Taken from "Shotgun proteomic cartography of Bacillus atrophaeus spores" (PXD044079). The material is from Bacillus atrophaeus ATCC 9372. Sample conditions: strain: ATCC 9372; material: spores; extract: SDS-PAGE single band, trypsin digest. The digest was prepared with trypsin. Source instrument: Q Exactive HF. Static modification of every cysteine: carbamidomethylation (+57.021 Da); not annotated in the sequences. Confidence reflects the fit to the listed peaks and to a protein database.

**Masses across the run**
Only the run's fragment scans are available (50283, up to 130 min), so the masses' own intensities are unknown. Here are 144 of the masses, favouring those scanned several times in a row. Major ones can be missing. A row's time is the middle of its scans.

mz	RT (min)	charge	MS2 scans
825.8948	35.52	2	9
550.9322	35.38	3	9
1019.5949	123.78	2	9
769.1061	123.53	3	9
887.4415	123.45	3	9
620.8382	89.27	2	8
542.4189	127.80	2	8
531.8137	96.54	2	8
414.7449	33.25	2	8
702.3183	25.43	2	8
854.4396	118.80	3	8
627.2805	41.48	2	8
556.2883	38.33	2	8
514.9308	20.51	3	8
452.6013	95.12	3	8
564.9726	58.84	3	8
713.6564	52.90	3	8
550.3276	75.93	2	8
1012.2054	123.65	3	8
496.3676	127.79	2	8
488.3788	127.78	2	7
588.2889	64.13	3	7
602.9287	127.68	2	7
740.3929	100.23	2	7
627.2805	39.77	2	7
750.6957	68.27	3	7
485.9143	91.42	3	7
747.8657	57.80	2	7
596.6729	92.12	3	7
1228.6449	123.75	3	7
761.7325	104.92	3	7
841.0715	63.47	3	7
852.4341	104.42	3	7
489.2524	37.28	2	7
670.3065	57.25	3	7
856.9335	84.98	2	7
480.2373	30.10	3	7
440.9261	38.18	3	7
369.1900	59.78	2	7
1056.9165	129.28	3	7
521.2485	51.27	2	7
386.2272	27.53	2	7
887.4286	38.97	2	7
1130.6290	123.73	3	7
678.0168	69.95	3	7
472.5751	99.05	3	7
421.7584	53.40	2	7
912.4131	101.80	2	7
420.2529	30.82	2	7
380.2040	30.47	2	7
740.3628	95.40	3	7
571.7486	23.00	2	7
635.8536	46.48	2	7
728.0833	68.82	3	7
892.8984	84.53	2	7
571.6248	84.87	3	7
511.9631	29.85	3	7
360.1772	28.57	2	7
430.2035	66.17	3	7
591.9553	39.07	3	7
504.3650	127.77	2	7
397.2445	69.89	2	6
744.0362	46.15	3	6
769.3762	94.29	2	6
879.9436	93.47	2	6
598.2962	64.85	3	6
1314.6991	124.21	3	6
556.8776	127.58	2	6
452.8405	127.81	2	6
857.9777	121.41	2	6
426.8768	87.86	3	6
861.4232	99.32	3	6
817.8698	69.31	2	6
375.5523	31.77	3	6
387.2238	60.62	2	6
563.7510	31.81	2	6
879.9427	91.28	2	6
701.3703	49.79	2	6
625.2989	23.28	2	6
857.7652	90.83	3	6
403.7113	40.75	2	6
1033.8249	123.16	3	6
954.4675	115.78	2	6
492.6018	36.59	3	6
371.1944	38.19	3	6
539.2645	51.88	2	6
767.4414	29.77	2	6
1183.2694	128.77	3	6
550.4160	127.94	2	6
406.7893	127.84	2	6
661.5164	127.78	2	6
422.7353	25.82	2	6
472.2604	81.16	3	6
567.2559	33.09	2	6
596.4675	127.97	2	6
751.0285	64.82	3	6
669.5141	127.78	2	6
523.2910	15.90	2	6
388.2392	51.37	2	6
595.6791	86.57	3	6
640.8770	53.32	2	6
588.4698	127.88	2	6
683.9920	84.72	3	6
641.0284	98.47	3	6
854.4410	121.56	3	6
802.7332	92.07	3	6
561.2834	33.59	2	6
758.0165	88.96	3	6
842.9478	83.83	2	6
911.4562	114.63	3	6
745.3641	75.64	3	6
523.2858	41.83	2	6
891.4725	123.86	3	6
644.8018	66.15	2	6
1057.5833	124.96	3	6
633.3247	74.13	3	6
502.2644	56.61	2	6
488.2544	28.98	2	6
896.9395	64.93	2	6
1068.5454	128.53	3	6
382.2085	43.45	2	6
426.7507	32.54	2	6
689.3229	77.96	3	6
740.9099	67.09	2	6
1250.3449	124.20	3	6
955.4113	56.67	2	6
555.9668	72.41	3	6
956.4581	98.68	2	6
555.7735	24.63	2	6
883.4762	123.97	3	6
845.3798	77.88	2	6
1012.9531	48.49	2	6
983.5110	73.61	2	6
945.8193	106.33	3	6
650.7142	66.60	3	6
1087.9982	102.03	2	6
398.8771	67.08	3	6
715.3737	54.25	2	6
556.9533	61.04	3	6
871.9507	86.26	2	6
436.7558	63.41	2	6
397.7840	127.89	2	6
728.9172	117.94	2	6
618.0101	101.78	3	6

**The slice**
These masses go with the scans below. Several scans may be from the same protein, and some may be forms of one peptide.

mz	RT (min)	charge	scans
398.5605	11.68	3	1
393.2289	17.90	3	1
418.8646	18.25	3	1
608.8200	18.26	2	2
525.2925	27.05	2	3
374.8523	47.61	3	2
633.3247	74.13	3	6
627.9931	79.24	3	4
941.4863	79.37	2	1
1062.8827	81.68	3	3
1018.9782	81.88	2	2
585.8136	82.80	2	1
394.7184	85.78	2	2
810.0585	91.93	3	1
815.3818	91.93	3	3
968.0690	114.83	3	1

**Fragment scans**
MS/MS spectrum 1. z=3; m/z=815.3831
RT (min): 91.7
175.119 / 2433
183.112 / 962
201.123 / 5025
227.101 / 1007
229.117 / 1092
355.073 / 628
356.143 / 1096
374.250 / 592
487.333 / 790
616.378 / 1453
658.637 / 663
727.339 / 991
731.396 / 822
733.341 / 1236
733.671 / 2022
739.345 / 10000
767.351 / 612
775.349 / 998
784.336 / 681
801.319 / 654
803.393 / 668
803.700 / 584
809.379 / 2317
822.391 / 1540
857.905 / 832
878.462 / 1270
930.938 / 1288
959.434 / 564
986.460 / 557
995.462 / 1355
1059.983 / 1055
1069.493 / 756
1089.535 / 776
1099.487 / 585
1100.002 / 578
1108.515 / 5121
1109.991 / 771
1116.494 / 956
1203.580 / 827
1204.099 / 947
Fragment ions: y1 175.119; y3 374.250; y4 487.333; y5 616.378; y6 731.396; y7 878.462; y16++ 930.938; y17++ 995.462; y18++ 1059.983; y19++ 1108.515; y19+++ 739.345; b2 229.117; b10 1069.493; y17-H2O++ 986.460; y19-H2O++ 1099.487; y19-NH3++ 1100.002; b7-H2O 784.336; a2 201.123; prec-H2O+++ 809.379; int(PE) 227.101; int(PEE) 356.143
Proposed sequence: EVPEEFAPGISKEDFDEIAKR with a potassium ion in place of a proton (+37.956 Da) (unlocalised), fairly confident
From: Manganese (Mn) catalase (BATR1942_04810, A0ABM5LVJ7)

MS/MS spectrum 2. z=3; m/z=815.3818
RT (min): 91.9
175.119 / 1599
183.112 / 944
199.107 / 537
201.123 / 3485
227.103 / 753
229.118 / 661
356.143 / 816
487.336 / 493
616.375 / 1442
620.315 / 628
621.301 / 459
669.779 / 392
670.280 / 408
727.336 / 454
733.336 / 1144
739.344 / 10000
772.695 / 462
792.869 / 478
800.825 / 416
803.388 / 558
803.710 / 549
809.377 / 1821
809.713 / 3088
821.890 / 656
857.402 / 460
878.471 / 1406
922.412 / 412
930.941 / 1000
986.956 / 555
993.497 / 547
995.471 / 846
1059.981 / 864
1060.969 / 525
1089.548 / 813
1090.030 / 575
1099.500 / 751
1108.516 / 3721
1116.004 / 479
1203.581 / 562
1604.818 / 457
Fragment ions: none made
Proposed sequence: unidentified

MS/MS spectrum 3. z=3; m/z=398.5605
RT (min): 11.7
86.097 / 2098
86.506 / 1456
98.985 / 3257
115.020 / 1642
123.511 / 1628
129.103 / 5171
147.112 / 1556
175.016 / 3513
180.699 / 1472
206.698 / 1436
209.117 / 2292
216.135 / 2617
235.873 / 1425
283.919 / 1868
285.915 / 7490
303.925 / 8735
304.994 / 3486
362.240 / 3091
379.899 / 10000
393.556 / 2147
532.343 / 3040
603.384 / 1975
Fragment ions: y1 147.112; y3 362.240; y5 532.343; y6 603.384; b3++ 209.117; y1-H2O 129.103; imm. L/I 86.097
Proposed sequence: RLM[Oxidation]SSAGISKK, confident
From: Manganese (Mn) catalase (BATR1942_04810, A0ABM5LVJ7)

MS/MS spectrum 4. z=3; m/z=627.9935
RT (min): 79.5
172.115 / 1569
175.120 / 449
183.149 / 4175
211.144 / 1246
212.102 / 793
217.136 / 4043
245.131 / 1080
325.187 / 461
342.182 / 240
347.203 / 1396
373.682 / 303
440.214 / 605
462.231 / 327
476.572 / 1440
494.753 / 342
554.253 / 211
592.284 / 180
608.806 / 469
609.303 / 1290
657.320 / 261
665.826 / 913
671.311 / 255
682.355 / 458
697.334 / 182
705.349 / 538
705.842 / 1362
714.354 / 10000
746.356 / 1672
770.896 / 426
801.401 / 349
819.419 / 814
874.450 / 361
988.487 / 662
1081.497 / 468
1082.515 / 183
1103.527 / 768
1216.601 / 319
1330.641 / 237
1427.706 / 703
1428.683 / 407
Fragment ions: y1 175.120; y3 347.203; y4 462.231; y5 609.303; y6 746.356; y6++ 373.682; y7 874.450; y8 988.487; y8++ 494.753; y9 1103.527; y10 1216.601; y10++ 608.806; y11 1330.641; y11++ 665.826; y12 1427.706; y12++ 714.354; y13++ 770.896; y14++ 819.419; b2 245.131; b3 342.182; y11-NH3++ 657.320; y12-H2O++ 705.349; y12-NH3++ 705.842; a2 217.136; int(LP-CO) 183.149; int(LP) 211.144; int(PN) 212.102; int(IPN) 325.187; int(PNLD) 440.214; int(PNLDN) 554.253; int(PNLDNK) 682.355
Proposed sequence: MLPIPNLDNKHFDTAR, confident
From: Manganese (Mn) catalase (BATR1942_04810, A0ABM5LVJ7)

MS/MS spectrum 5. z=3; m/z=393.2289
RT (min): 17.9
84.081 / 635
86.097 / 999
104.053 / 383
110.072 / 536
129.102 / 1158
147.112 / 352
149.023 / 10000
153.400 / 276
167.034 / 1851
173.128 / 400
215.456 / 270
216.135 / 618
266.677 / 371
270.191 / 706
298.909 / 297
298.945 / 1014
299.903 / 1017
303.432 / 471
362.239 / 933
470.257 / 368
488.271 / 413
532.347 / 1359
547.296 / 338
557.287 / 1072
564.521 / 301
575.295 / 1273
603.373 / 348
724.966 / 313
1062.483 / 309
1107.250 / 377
Relative to scan 3, this peptide measures about 15.99 Da lighter. The peaks in common include scan 3's y1, y3, y5 and y6.
Fragment ions: y1 147.112; y3 362.239; y5 532.347; y5++ 266.677; y6 603.373; b2 270.191; b4 488.271; b5 575.295; y1-H2O 129.102; b4-H2O 470.257; b5-H2O 557.287; imm. K-NH3 84.081; imm. L/I 86.097; imm. M 104.053
Proposed sequence: RLMSSAGISKK, confident
From: Manganese (Mn) catalase (BATR1942_04810, A0ABM5LVJ7)

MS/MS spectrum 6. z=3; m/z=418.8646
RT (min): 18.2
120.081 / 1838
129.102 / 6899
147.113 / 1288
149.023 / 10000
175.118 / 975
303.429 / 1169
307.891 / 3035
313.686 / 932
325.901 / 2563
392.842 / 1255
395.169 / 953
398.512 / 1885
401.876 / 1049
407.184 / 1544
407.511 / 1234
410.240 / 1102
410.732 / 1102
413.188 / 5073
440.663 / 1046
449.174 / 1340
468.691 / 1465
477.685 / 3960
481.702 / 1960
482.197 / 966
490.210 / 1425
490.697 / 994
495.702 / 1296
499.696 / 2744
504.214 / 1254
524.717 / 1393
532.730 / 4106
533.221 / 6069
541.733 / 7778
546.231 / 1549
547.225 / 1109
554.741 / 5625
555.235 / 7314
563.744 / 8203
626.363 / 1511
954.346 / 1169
Fragment ions: y1 147.113; y8++ 490.210; y9++ 563.744; b8++ 504.214; b9++ 554.741; y1-H2O 129.102; y8-NH3++ 481.702; y9-NH3++ 555.235; b8-NH3++ 495.702; b9-NH3++ 546.231; prec-NH3+++ 413.188; imm. F 120.081
Proposed sequence: KFEEQGIHTK plus a calcium ion in place of two protons (+37.947 Da), site not determined, doubtful
From: Manganese (Mn) catalase (BATR1942_04810, A0ABM5LVJ7), if the peptide is right

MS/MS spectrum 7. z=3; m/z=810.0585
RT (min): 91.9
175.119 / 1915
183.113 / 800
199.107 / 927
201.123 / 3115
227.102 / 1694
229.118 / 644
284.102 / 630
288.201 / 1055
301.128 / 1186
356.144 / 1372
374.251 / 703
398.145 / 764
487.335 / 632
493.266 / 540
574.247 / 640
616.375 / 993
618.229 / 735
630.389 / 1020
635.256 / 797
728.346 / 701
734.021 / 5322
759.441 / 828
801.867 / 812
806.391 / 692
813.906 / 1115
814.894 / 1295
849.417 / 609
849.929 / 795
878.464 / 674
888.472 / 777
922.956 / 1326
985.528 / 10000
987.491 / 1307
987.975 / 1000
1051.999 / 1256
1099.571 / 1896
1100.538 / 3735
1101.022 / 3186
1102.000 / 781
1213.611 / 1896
Compared with scan 1, the neutral mass is about 15.97 Da lighter. The peaks in common include scan 1's b2, y1, y3, y4, y5 and y7. Shifted by that mass, divided by the ion's charge: scan 1's y16++ to 922.956, y17++ to 987.491, y18++ to 1051.999, y19++ to 1100.538, y19+++ to 734.021.
Fragment ions: y1 175.119; y3 374.251; y4 487.335; y5 616.375; y7 878.464; y14++ 813.906; y15++ 849.417; y16++ 922.956; y17++ 987.491; y18++ 1051.999; y19++ 1100.538; y19+++ 734.021; b2 229.118; y12-NH3++ 728.346; a2 201.123; int(PEE) 356.144; int(PEEFA) 574.247
Proposed sequence: EVPEEFAPGISKEDFDEIAKR and a sodium ion in place of a proton (+21.982 Da), position not fixed by the fragments, fairly confident
From: Manganese (Mn) catalase (BATR1942_04810, A0ABM5LVJ7)

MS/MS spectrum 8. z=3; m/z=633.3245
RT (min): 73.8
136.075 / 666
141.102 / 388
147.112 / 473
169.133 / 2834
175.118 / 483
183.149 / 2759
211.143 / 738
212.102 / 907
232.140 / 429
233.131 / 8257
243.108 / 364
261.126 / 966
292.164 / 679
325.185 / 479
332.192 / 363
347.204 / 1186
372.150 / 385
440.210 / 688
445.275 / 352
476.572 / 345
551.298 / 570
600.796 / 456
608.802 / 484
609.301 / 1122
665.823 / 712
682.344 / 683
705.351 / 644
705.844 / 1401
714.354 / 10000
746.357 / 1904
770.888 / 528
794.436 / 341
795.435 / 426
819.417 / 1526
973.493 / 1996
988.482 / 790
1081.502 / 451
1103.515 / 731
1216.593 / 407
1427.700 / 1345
Compared with scan 4, the neutral mass is about 15.99 Da heavier. Shared peaks include that scan's y9, y10, y10++, y11++, y12, y12++, y13++ and y14++. Shifted by that mass: that scan's b2 to 261.126.
Fragment ions: y1 175.118; y3 347.204; y5 609.301; y6 746.357; y8 988.482; y9 1103.515; y10 1216.593; y10++ 608.802; y11++ 665.823; y12 1427.700; y12++ 714.354; y13++ 770.888; y14++ 819.417; b2 261.126; b6 682.344; b7 795.435; y12-H2O++ 705.351; y12-NH3++ 705.844; a2 233.131; int(LP-CO) 183.149; int(LP) 211.143; int(PN) 212.102; int(IPN) 325.185; int(PNLD) 440.210
Proposed sequence: M[Oxidation]LPIPNLDNKHFDTAR, confident
From: Manganese (Mn) catalase (BATR1942_04810, A0ABM5LVJ7)

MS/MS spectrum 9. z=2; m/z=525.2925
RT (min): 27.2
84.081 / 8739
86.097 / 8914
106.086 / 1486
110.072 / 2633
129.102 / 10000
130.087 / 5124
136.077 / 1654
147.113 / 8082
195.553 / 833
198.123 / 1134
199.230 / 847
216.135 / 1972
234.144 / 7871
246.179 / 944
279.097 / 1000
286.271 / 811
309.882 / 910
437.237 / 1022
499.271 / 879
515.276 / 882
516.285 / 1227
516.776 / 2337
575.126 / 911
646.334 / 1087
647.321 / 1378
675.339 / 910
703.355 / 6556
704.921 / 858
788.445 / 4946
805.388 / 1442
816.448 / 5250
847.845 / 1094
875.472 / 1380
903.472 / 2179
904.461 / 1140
Fragment ions: y1 147.113; y2 234.144; b6 646.334; b7 703.355; b9 903.472; y1-H2O 129.102; y1-NH3 130.087; y2-H2O 216.135; y9-H2O 875.472; prec-H2O++ 516.285; prec-NH3++ 516.776; imm. K-NH3 84.081; imm. L/I 86.097
Proposed sequence: RLMSSAGISK, fairly confident
From: Manganese (Mn) catalase (BATR1942_04810, A0ABM5LVJ7)

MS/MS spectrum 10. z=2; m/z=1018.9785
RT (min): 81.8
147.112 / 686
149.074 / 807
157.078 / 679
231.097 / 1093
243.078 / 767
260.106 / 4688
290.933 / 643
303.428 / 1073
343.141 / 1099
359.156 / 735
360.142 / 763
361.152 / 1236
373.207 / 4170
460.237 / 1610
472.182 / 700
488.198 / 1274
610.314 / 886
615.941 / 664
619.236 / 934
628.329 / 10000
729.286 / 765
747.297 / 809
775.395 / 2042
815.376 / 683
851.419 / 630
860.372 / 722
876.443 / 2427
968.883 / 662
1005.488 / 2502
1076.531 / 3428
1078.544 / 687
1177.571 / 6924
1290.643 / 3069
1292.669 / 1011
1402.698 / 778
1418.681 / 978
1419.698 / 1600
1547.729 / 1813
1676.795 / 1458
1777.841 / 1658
Fragment ions: y1 147.112; y3 373.207; y4 460.237; y6 628.329; y7 775.395; y8 876.443; y9 1005.488; y10 1076.531; y11 1177.571; y12 1290.643; y15 1676.795; y16 1777.841; b2 260.106; b3 361.152; b5 619.236; b6 747.297; b7 860.372; y6-H2O 610.314; b2-NH3 243.078; b3-H2O 343.141; b4-H2O 472.182; b6-H2O 729.286; int(TE) 231.097; int(QTE) 359.156; int(TEE) 360.142; int(QTEE) 488.198
Proposed sequence: MQTEEQLTAETFPASPEK, confident
From: Cytochrome c oxidase, subunit III (BATR1942_05230, A0ABN3Z823)

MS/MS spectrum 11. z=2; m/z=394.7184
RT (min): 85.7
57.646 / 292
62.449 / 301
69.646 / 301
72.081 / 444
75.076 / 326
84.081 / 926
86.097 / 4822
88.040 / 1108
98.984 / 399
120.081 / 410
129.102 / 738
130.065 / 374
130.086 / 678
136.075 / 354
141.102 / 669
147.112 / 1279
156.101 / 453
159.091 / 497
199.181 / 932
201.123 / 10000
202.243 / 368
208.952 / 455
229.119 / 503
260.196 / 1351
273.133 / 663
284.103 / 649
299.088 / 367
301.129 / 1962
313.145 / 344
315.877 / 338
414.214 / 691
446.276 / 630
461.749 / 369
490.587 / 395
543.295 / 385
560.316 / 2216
Fragment ions: y1 147.112; y2 260.196; y3 446.276; y1-H2O 129.102; y1-NH3 130.086; imm. K-NH3 84.081; imm. L/I 86.097; imm. W 159.091
Proposed sequence: EAAAWIK, fairly confident
From: Glycosyltransferase (BATR1942_05830, A0ABM5LW64)

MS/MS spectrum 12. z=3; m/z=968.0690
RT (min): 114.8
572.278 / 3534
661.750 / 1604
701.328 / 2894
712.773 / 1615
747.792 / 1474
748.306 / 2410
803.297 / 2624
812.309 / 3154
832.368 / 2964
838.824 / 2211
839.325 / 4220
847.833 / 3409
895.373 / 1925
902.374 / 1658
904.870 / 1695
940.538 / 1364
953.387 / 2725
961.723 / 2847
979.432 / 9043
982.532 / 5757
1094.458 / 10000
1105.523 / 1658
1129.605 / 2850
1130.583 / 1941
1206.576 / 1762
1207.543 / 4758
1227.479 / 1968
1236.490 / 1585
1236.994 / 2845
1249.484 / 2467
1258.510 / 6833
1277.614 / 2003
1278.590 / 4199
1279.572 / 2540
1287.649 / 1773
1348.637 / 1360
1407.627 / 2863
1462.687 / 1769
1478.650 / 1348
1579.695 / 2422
Fragment ions: none made
Proposed sequence: unassigned

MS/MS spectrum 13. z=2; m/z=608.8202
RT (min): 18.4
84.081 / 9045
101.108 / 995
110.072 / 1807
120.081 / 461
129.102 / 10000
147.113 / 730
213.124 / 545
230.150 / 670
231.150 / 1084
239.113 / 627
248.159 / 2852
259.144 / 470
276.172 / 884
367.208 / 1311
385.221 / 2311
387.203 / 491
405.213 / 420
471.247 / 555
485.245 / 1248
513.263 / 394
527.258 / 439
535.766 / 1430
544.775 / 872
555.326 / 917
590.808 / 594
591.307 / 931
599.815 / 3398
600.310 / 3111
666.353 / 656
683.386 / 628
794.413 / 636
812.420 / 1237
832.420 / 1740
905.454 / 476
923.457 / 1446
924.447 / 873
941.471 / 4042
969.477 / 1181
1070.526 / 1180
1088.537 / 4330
Fragment ions: y1 147.113; y2 248.159; y3 385.221; y5 555.326; y6 683.386; y7 812.420; y8 941.471; y9 1088.537; y9++ 544.775; b2 276.172; b3 405.213; b7 832.420; b8 969.477; b8++ 485.245; b9 1070.526; b9++ 535.766; y1-H2O 129.102; y2-H2O 230.150; y3-H2O 367.208; y6-NH3 666.353; y7-H2O 794.413; y8-H2O 923.457; y8-NH3 924.447; b2-NH3 259.144; b3-H2O 387.203; b9-NH3++ 527.258; a1 101.108; prec-H2O++ 599.815; prec-NH3++ 600.310; int(HT) 239.113; imm. K-NH3 84.081; imm. H 110.072; imm. F 120.081
Proposed sequence: KFEEQGIHTK, confident
From: Manganese (Mn) catalase (BATR1942_04810, A0ABM5LVJ7)

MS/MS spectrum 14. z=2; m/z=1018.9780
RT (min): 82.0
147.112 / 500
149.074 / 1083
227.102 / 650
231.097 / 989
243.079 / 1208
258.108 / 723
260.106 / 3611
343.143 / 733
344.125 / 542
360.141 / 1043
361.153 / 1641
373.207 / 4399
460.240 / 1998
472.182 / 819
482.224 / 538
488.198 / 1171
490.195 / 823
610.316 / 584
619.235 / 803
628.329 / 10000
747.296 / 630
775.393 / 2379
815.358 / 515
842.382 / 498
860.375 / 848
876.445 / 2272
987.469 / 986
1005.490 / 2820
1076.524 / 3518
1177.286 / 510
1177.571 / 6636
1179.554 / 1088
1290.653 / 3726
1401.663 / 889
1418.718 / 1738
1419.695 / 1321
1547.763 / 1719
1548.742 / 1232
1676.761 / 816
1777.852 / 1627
The same precursor as scan 10 and at about the same time. The peaks in common include scan 10's y6, y7, y8, y9, y10, y11, y12 and y16.
Fragment ions: y1 147.112; y3 373.207; y4 460.240; y6 628.329; y7 775.393; y8 876.445; y9 1005.490; y10 1076.524; y11 1177.571; y12 1290.653; y13 1418.718; y14 1547.763; y16 1777.852; b2 260.106; b3 361.153; b4 490.195; b5 619.235; b6 747.296; b7 860.375; y6-H2O 610.316; y9-H2O 987.469; b2-NH3 243.079; b3-H2O 343.143; b3-NH3 344.125; b4-H2O 472.182; int(PE) 227.102; int(TE) 231.097; int(EQ) 258.108; int(TEE) 360.141; int(PASPE) 482.224; int(QTEE) 488.198
Proposed sequence: MQTEEQLTAETFPASPEK, confident
From: Cytochrome c oxidase, subunit III (BATR1942_05230, A0ABN3Z823)

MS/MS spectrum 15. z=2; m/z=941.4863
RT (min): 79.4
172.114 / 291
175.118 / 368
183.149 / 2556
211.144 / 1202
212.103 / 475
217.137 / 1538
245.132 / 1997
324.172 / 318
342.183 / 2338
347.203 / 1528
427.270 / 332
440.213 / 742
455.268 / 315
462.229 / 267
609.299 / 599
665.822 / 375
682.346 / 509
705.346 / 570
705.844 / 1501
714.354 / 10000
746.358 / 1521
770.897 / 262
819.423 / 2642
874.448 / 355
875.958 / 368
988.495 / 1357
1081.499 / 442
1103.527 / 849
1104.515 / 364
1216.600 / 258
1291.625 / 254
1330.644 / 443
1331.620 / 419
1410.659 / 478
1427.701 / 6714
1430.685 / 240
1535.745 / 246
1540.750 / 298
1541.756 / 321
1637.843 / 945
Same neutral mass as scan 4, in a different charge state and at about the same time. Shared peaks include that scan's y9, y10, y11, y11++, y12, y12++, y13++ and y14++.
Fragment ions: y1 175.118; y3 347.203; y4 462.229; y5 609.299; y6 746.358; y7 874.448; y8 988.495; y9 1103.527; y10 1216.600; y11 1330.644; y11++ 665.822; y12 1427.701; y12++ 714.354; y13++ 770.897; y14 1637.843; y14++ 819.423; y15++ 875.958; b2 245.132; b3 342.183; b4 455.268; y12-NH3 1410.659; y12-H2O++ 705.346; y12-NH3++ 705.844; b3-H2O 324.172; a2 217.137; a4 427.270; int(LP-CO) 183.149; int(LP) 211.144; int(PN) 212.103; int(PNLD) 440.213; int(PNLDNK) 682.346
Proposed sequence: MLPIPNLDNKHFDTAR, confident
From: Manganese (Mn) catalase (BATR1942_04810, A0ABM5LVJ7)

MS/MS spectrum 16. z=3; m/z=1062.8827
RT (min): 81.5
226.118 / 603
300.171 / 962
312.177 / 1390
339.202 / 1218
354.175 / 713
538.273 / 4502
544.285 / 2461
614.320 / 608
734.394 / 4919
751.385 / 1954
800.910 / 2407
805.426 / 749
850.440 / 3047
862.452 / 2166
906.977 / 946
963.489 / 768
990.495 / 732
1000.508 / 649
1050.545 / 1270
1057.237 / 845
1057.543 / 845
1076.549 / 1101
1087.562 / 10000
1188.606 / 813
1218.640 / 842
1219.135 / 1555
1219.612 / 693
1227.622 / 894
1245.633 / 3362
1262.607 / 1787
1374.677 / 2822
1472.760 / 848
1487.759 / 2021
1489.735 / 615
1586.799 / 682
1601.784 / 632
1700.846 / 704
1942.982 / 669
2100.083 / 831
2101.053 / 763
Fragment ions: y2 312.177; y4 538.273; y6 734.394; y7 805.426; y8 862.452; y9 990.495; y10 1087.562; y10++ 544.285; y11 1188.606; y12 1245.633; y13 1374.677; y14 1487.759; y23++ 1218.640; b2 300.171; b5 614.320; b6 751.385; b9 1076.549; b11 1262.607; b13 1472.760; b14++ 800.910; b15++ 850.440; b16++ 906.977; b19 2100.083; b19++ 1050.545; y12-H2O 1227.622; int(PQ) 226.118; int(PLQ) 339.202; int(PQGA) 354.175; y23++ M+1 1219.135
Proposed sequence: IWKGEHPIDGEPLQVIEGTPQGAPVPEHR, confident
From: Manganese (Mn) catalase (BATR1942_04810, A0ABM5LVJ7)

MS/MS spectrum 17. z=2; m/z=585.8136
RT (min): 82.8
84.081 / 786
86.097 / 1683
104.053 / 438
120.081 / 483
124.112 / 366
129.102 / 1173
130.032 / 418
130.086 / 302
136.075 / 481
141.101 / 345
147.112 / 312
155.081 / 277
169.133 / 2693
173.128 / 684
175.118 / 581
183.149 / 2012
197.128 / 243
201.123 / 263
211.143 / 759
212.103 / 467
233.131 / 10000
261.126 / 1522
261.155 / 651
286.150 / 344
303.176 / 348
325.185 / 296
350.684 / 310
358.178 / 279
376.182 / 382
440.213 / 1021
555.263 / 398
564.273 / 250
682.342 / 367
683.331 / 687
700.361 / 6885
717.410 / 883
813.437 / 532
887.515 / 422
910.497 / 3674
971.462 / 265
Compared with scan 8, this peptide measures about 727.34 Da lighter. Shared peaks include scan 8's b2. Moved by the same mass, divided by the ion's charge: scan 8's y9 to 376.182 (y3 here), y12 to 700.361 (y6 here), y12++ to 350.684 (y6++ here).
Fragment ions: y1 147.112; y2 261.155; y3 376.182; y6 700.361; y6++ 350.684; y7 813.437; y8 910.497; b2 261.126; b3 358.178; y1-H2O 129.102; y1-NH3 130.086; y6-NH3 683.331; b2-CH4SO 197.128; a2 233.131; int(LP-CO) 183.149; int(LP) 211.143; int(PN) 212.103; int(IPN) 325.185; int(PNLD) 440.213; imm. K-NH3 84.081; imm. L/I 86.097; imm. M 104.053
Proposed sequence: M[Oxidation]LPIPNLDNK, confident
From: Manganese (Mn) catalase (BATR1942_04810, A0ABM5LVJ7)

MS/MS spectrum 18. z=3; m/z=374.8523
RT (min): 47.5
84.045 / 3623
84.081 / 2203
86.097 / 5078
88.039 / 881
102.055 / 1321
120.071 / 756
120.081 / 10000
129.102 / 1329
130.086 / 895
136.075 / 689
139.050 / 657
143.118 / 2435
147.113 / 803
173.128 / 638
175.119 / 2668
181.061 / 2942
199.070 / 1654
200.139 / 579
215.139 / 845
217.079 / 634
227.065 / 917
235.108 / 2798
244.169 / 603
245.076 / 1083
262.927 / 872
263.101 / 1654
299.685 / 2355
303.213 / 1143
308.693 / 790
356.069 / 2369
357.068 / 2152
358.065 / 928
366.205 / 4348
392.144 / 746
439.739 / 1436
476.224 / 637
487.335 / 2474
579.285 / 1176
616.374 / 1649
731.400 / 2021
Compared with scan 7, this peptide measures about 1305.62 Da lighter. Shared peaks include that scan's y1, y4 and y5.
Fragment ions: y1 175.119; y2 303.213; y4 487.335; y4++ 244.169; y5 616.374; y5++ 308.693; y6 731.400; y6++ 366.205; y7++ 439.739; b2 245.076; b3 392.144; y5-H2O++ 299.685; b2-H2O 227.065; a1 102.055; a2 217.079; int(AK) 200.139; int(DF-CO) 235.108; int(DF) 263.101; imm. E-H2O 84.045; imm. K-NH3 84.081; imm. L/I 86.097; imm. D 88.039; imm. F 120.081
Proposed sequence: EDFDEIAKR, confident
From: Manganese (Mn) catalase (BATR1942_04810, A0ABM5LVJ7)

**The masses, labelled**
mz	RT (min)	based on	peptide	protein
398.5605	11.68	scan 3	RLM[Oxidation]SSAGISKK	Manganese (Mn) catalase (A0ABM5LVJ7)
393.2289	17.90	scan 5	RLMSSAGISKK	Manganese (Mn) catalase (A0ABM5LVJ7)
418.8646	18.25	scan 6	KFEEQGIHTK with a calcium ion in place of two protons (+37.947 Da) (unlocalised) (only a guess)	Manganese (Mn) catalase (A0ABM5LVJ7), if the peptide is right
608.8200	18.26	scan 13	KFEEQGIHTK	Manganese (Mn) catalase (A0ABM5LVJ7)
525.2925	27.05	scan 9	RLMSSAGISK	Manganese (Mn) catalase (A0ABM5LVJ7)
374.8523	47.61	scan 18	EDFDEIAKR	Manganese (Mn) catalase (A0ABM5LVJ7)
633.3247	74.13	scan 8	M[Oxidation]LPIPNLDNKHFDTAR	Manganese (Mn) catalase (A0ABM5LVJ7)
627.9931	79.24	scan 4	MLPIPNLDNKHFDTAR	Manganese (Mn) catalase (A0ABM5LVJ7)
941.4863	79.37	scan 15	MLPIPNLDNKHFDTAR	Manganese (Mn) catalase (A0ABM5LVJ7)
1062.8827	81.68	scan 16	IWKGEHPIDGEPLQVIEGTPQGAPVPEHR	Manganese (Mn) catalase (A0ABM5LVJ7)
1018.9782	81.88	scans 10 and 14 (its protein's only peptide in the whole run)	MQTEEQLTAETFPASPEK	Cytochrome c oxidase, subunit III (A0ABN3Z823) (rests on one peptide)
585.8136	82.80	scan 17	M[Oxidation]LPIPNLDNK	Manganese (Mn) catalase (A0ABM5LVJ7)
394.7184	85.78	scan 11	EAAAWIK	Glycosyltransferase (A0ABM5LW64)
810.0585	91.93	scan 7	EVPEEFAPGISKEDFDEIAKR, carrying a sodium ion in place of a proton (+21.982 Da) at an undetermined site	Manganese (Mn) catalase (A0ABM5LVJ7)
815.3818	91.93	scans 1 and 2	EVPEEFAPGISKEDFDEIAKR, carrying a potassium ion in place of a proton (+37.956 Da) at an undetermined site	Manganese (Mn) catalase (A0ABM5LVJ7)
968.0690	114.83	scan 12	unlabelled	-

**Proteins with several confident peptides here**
- Scans 1, 3, 4, 5, 7, 8, 9, 13, 15, 16, 17 and 18: 8 peptides of Manganese (Mn) catalase (BATR1942_04810, A0ABM5LVJ7). These scans cover residues 202-227 and 242-301 of its 302 residues. Scan 6 may belong here too.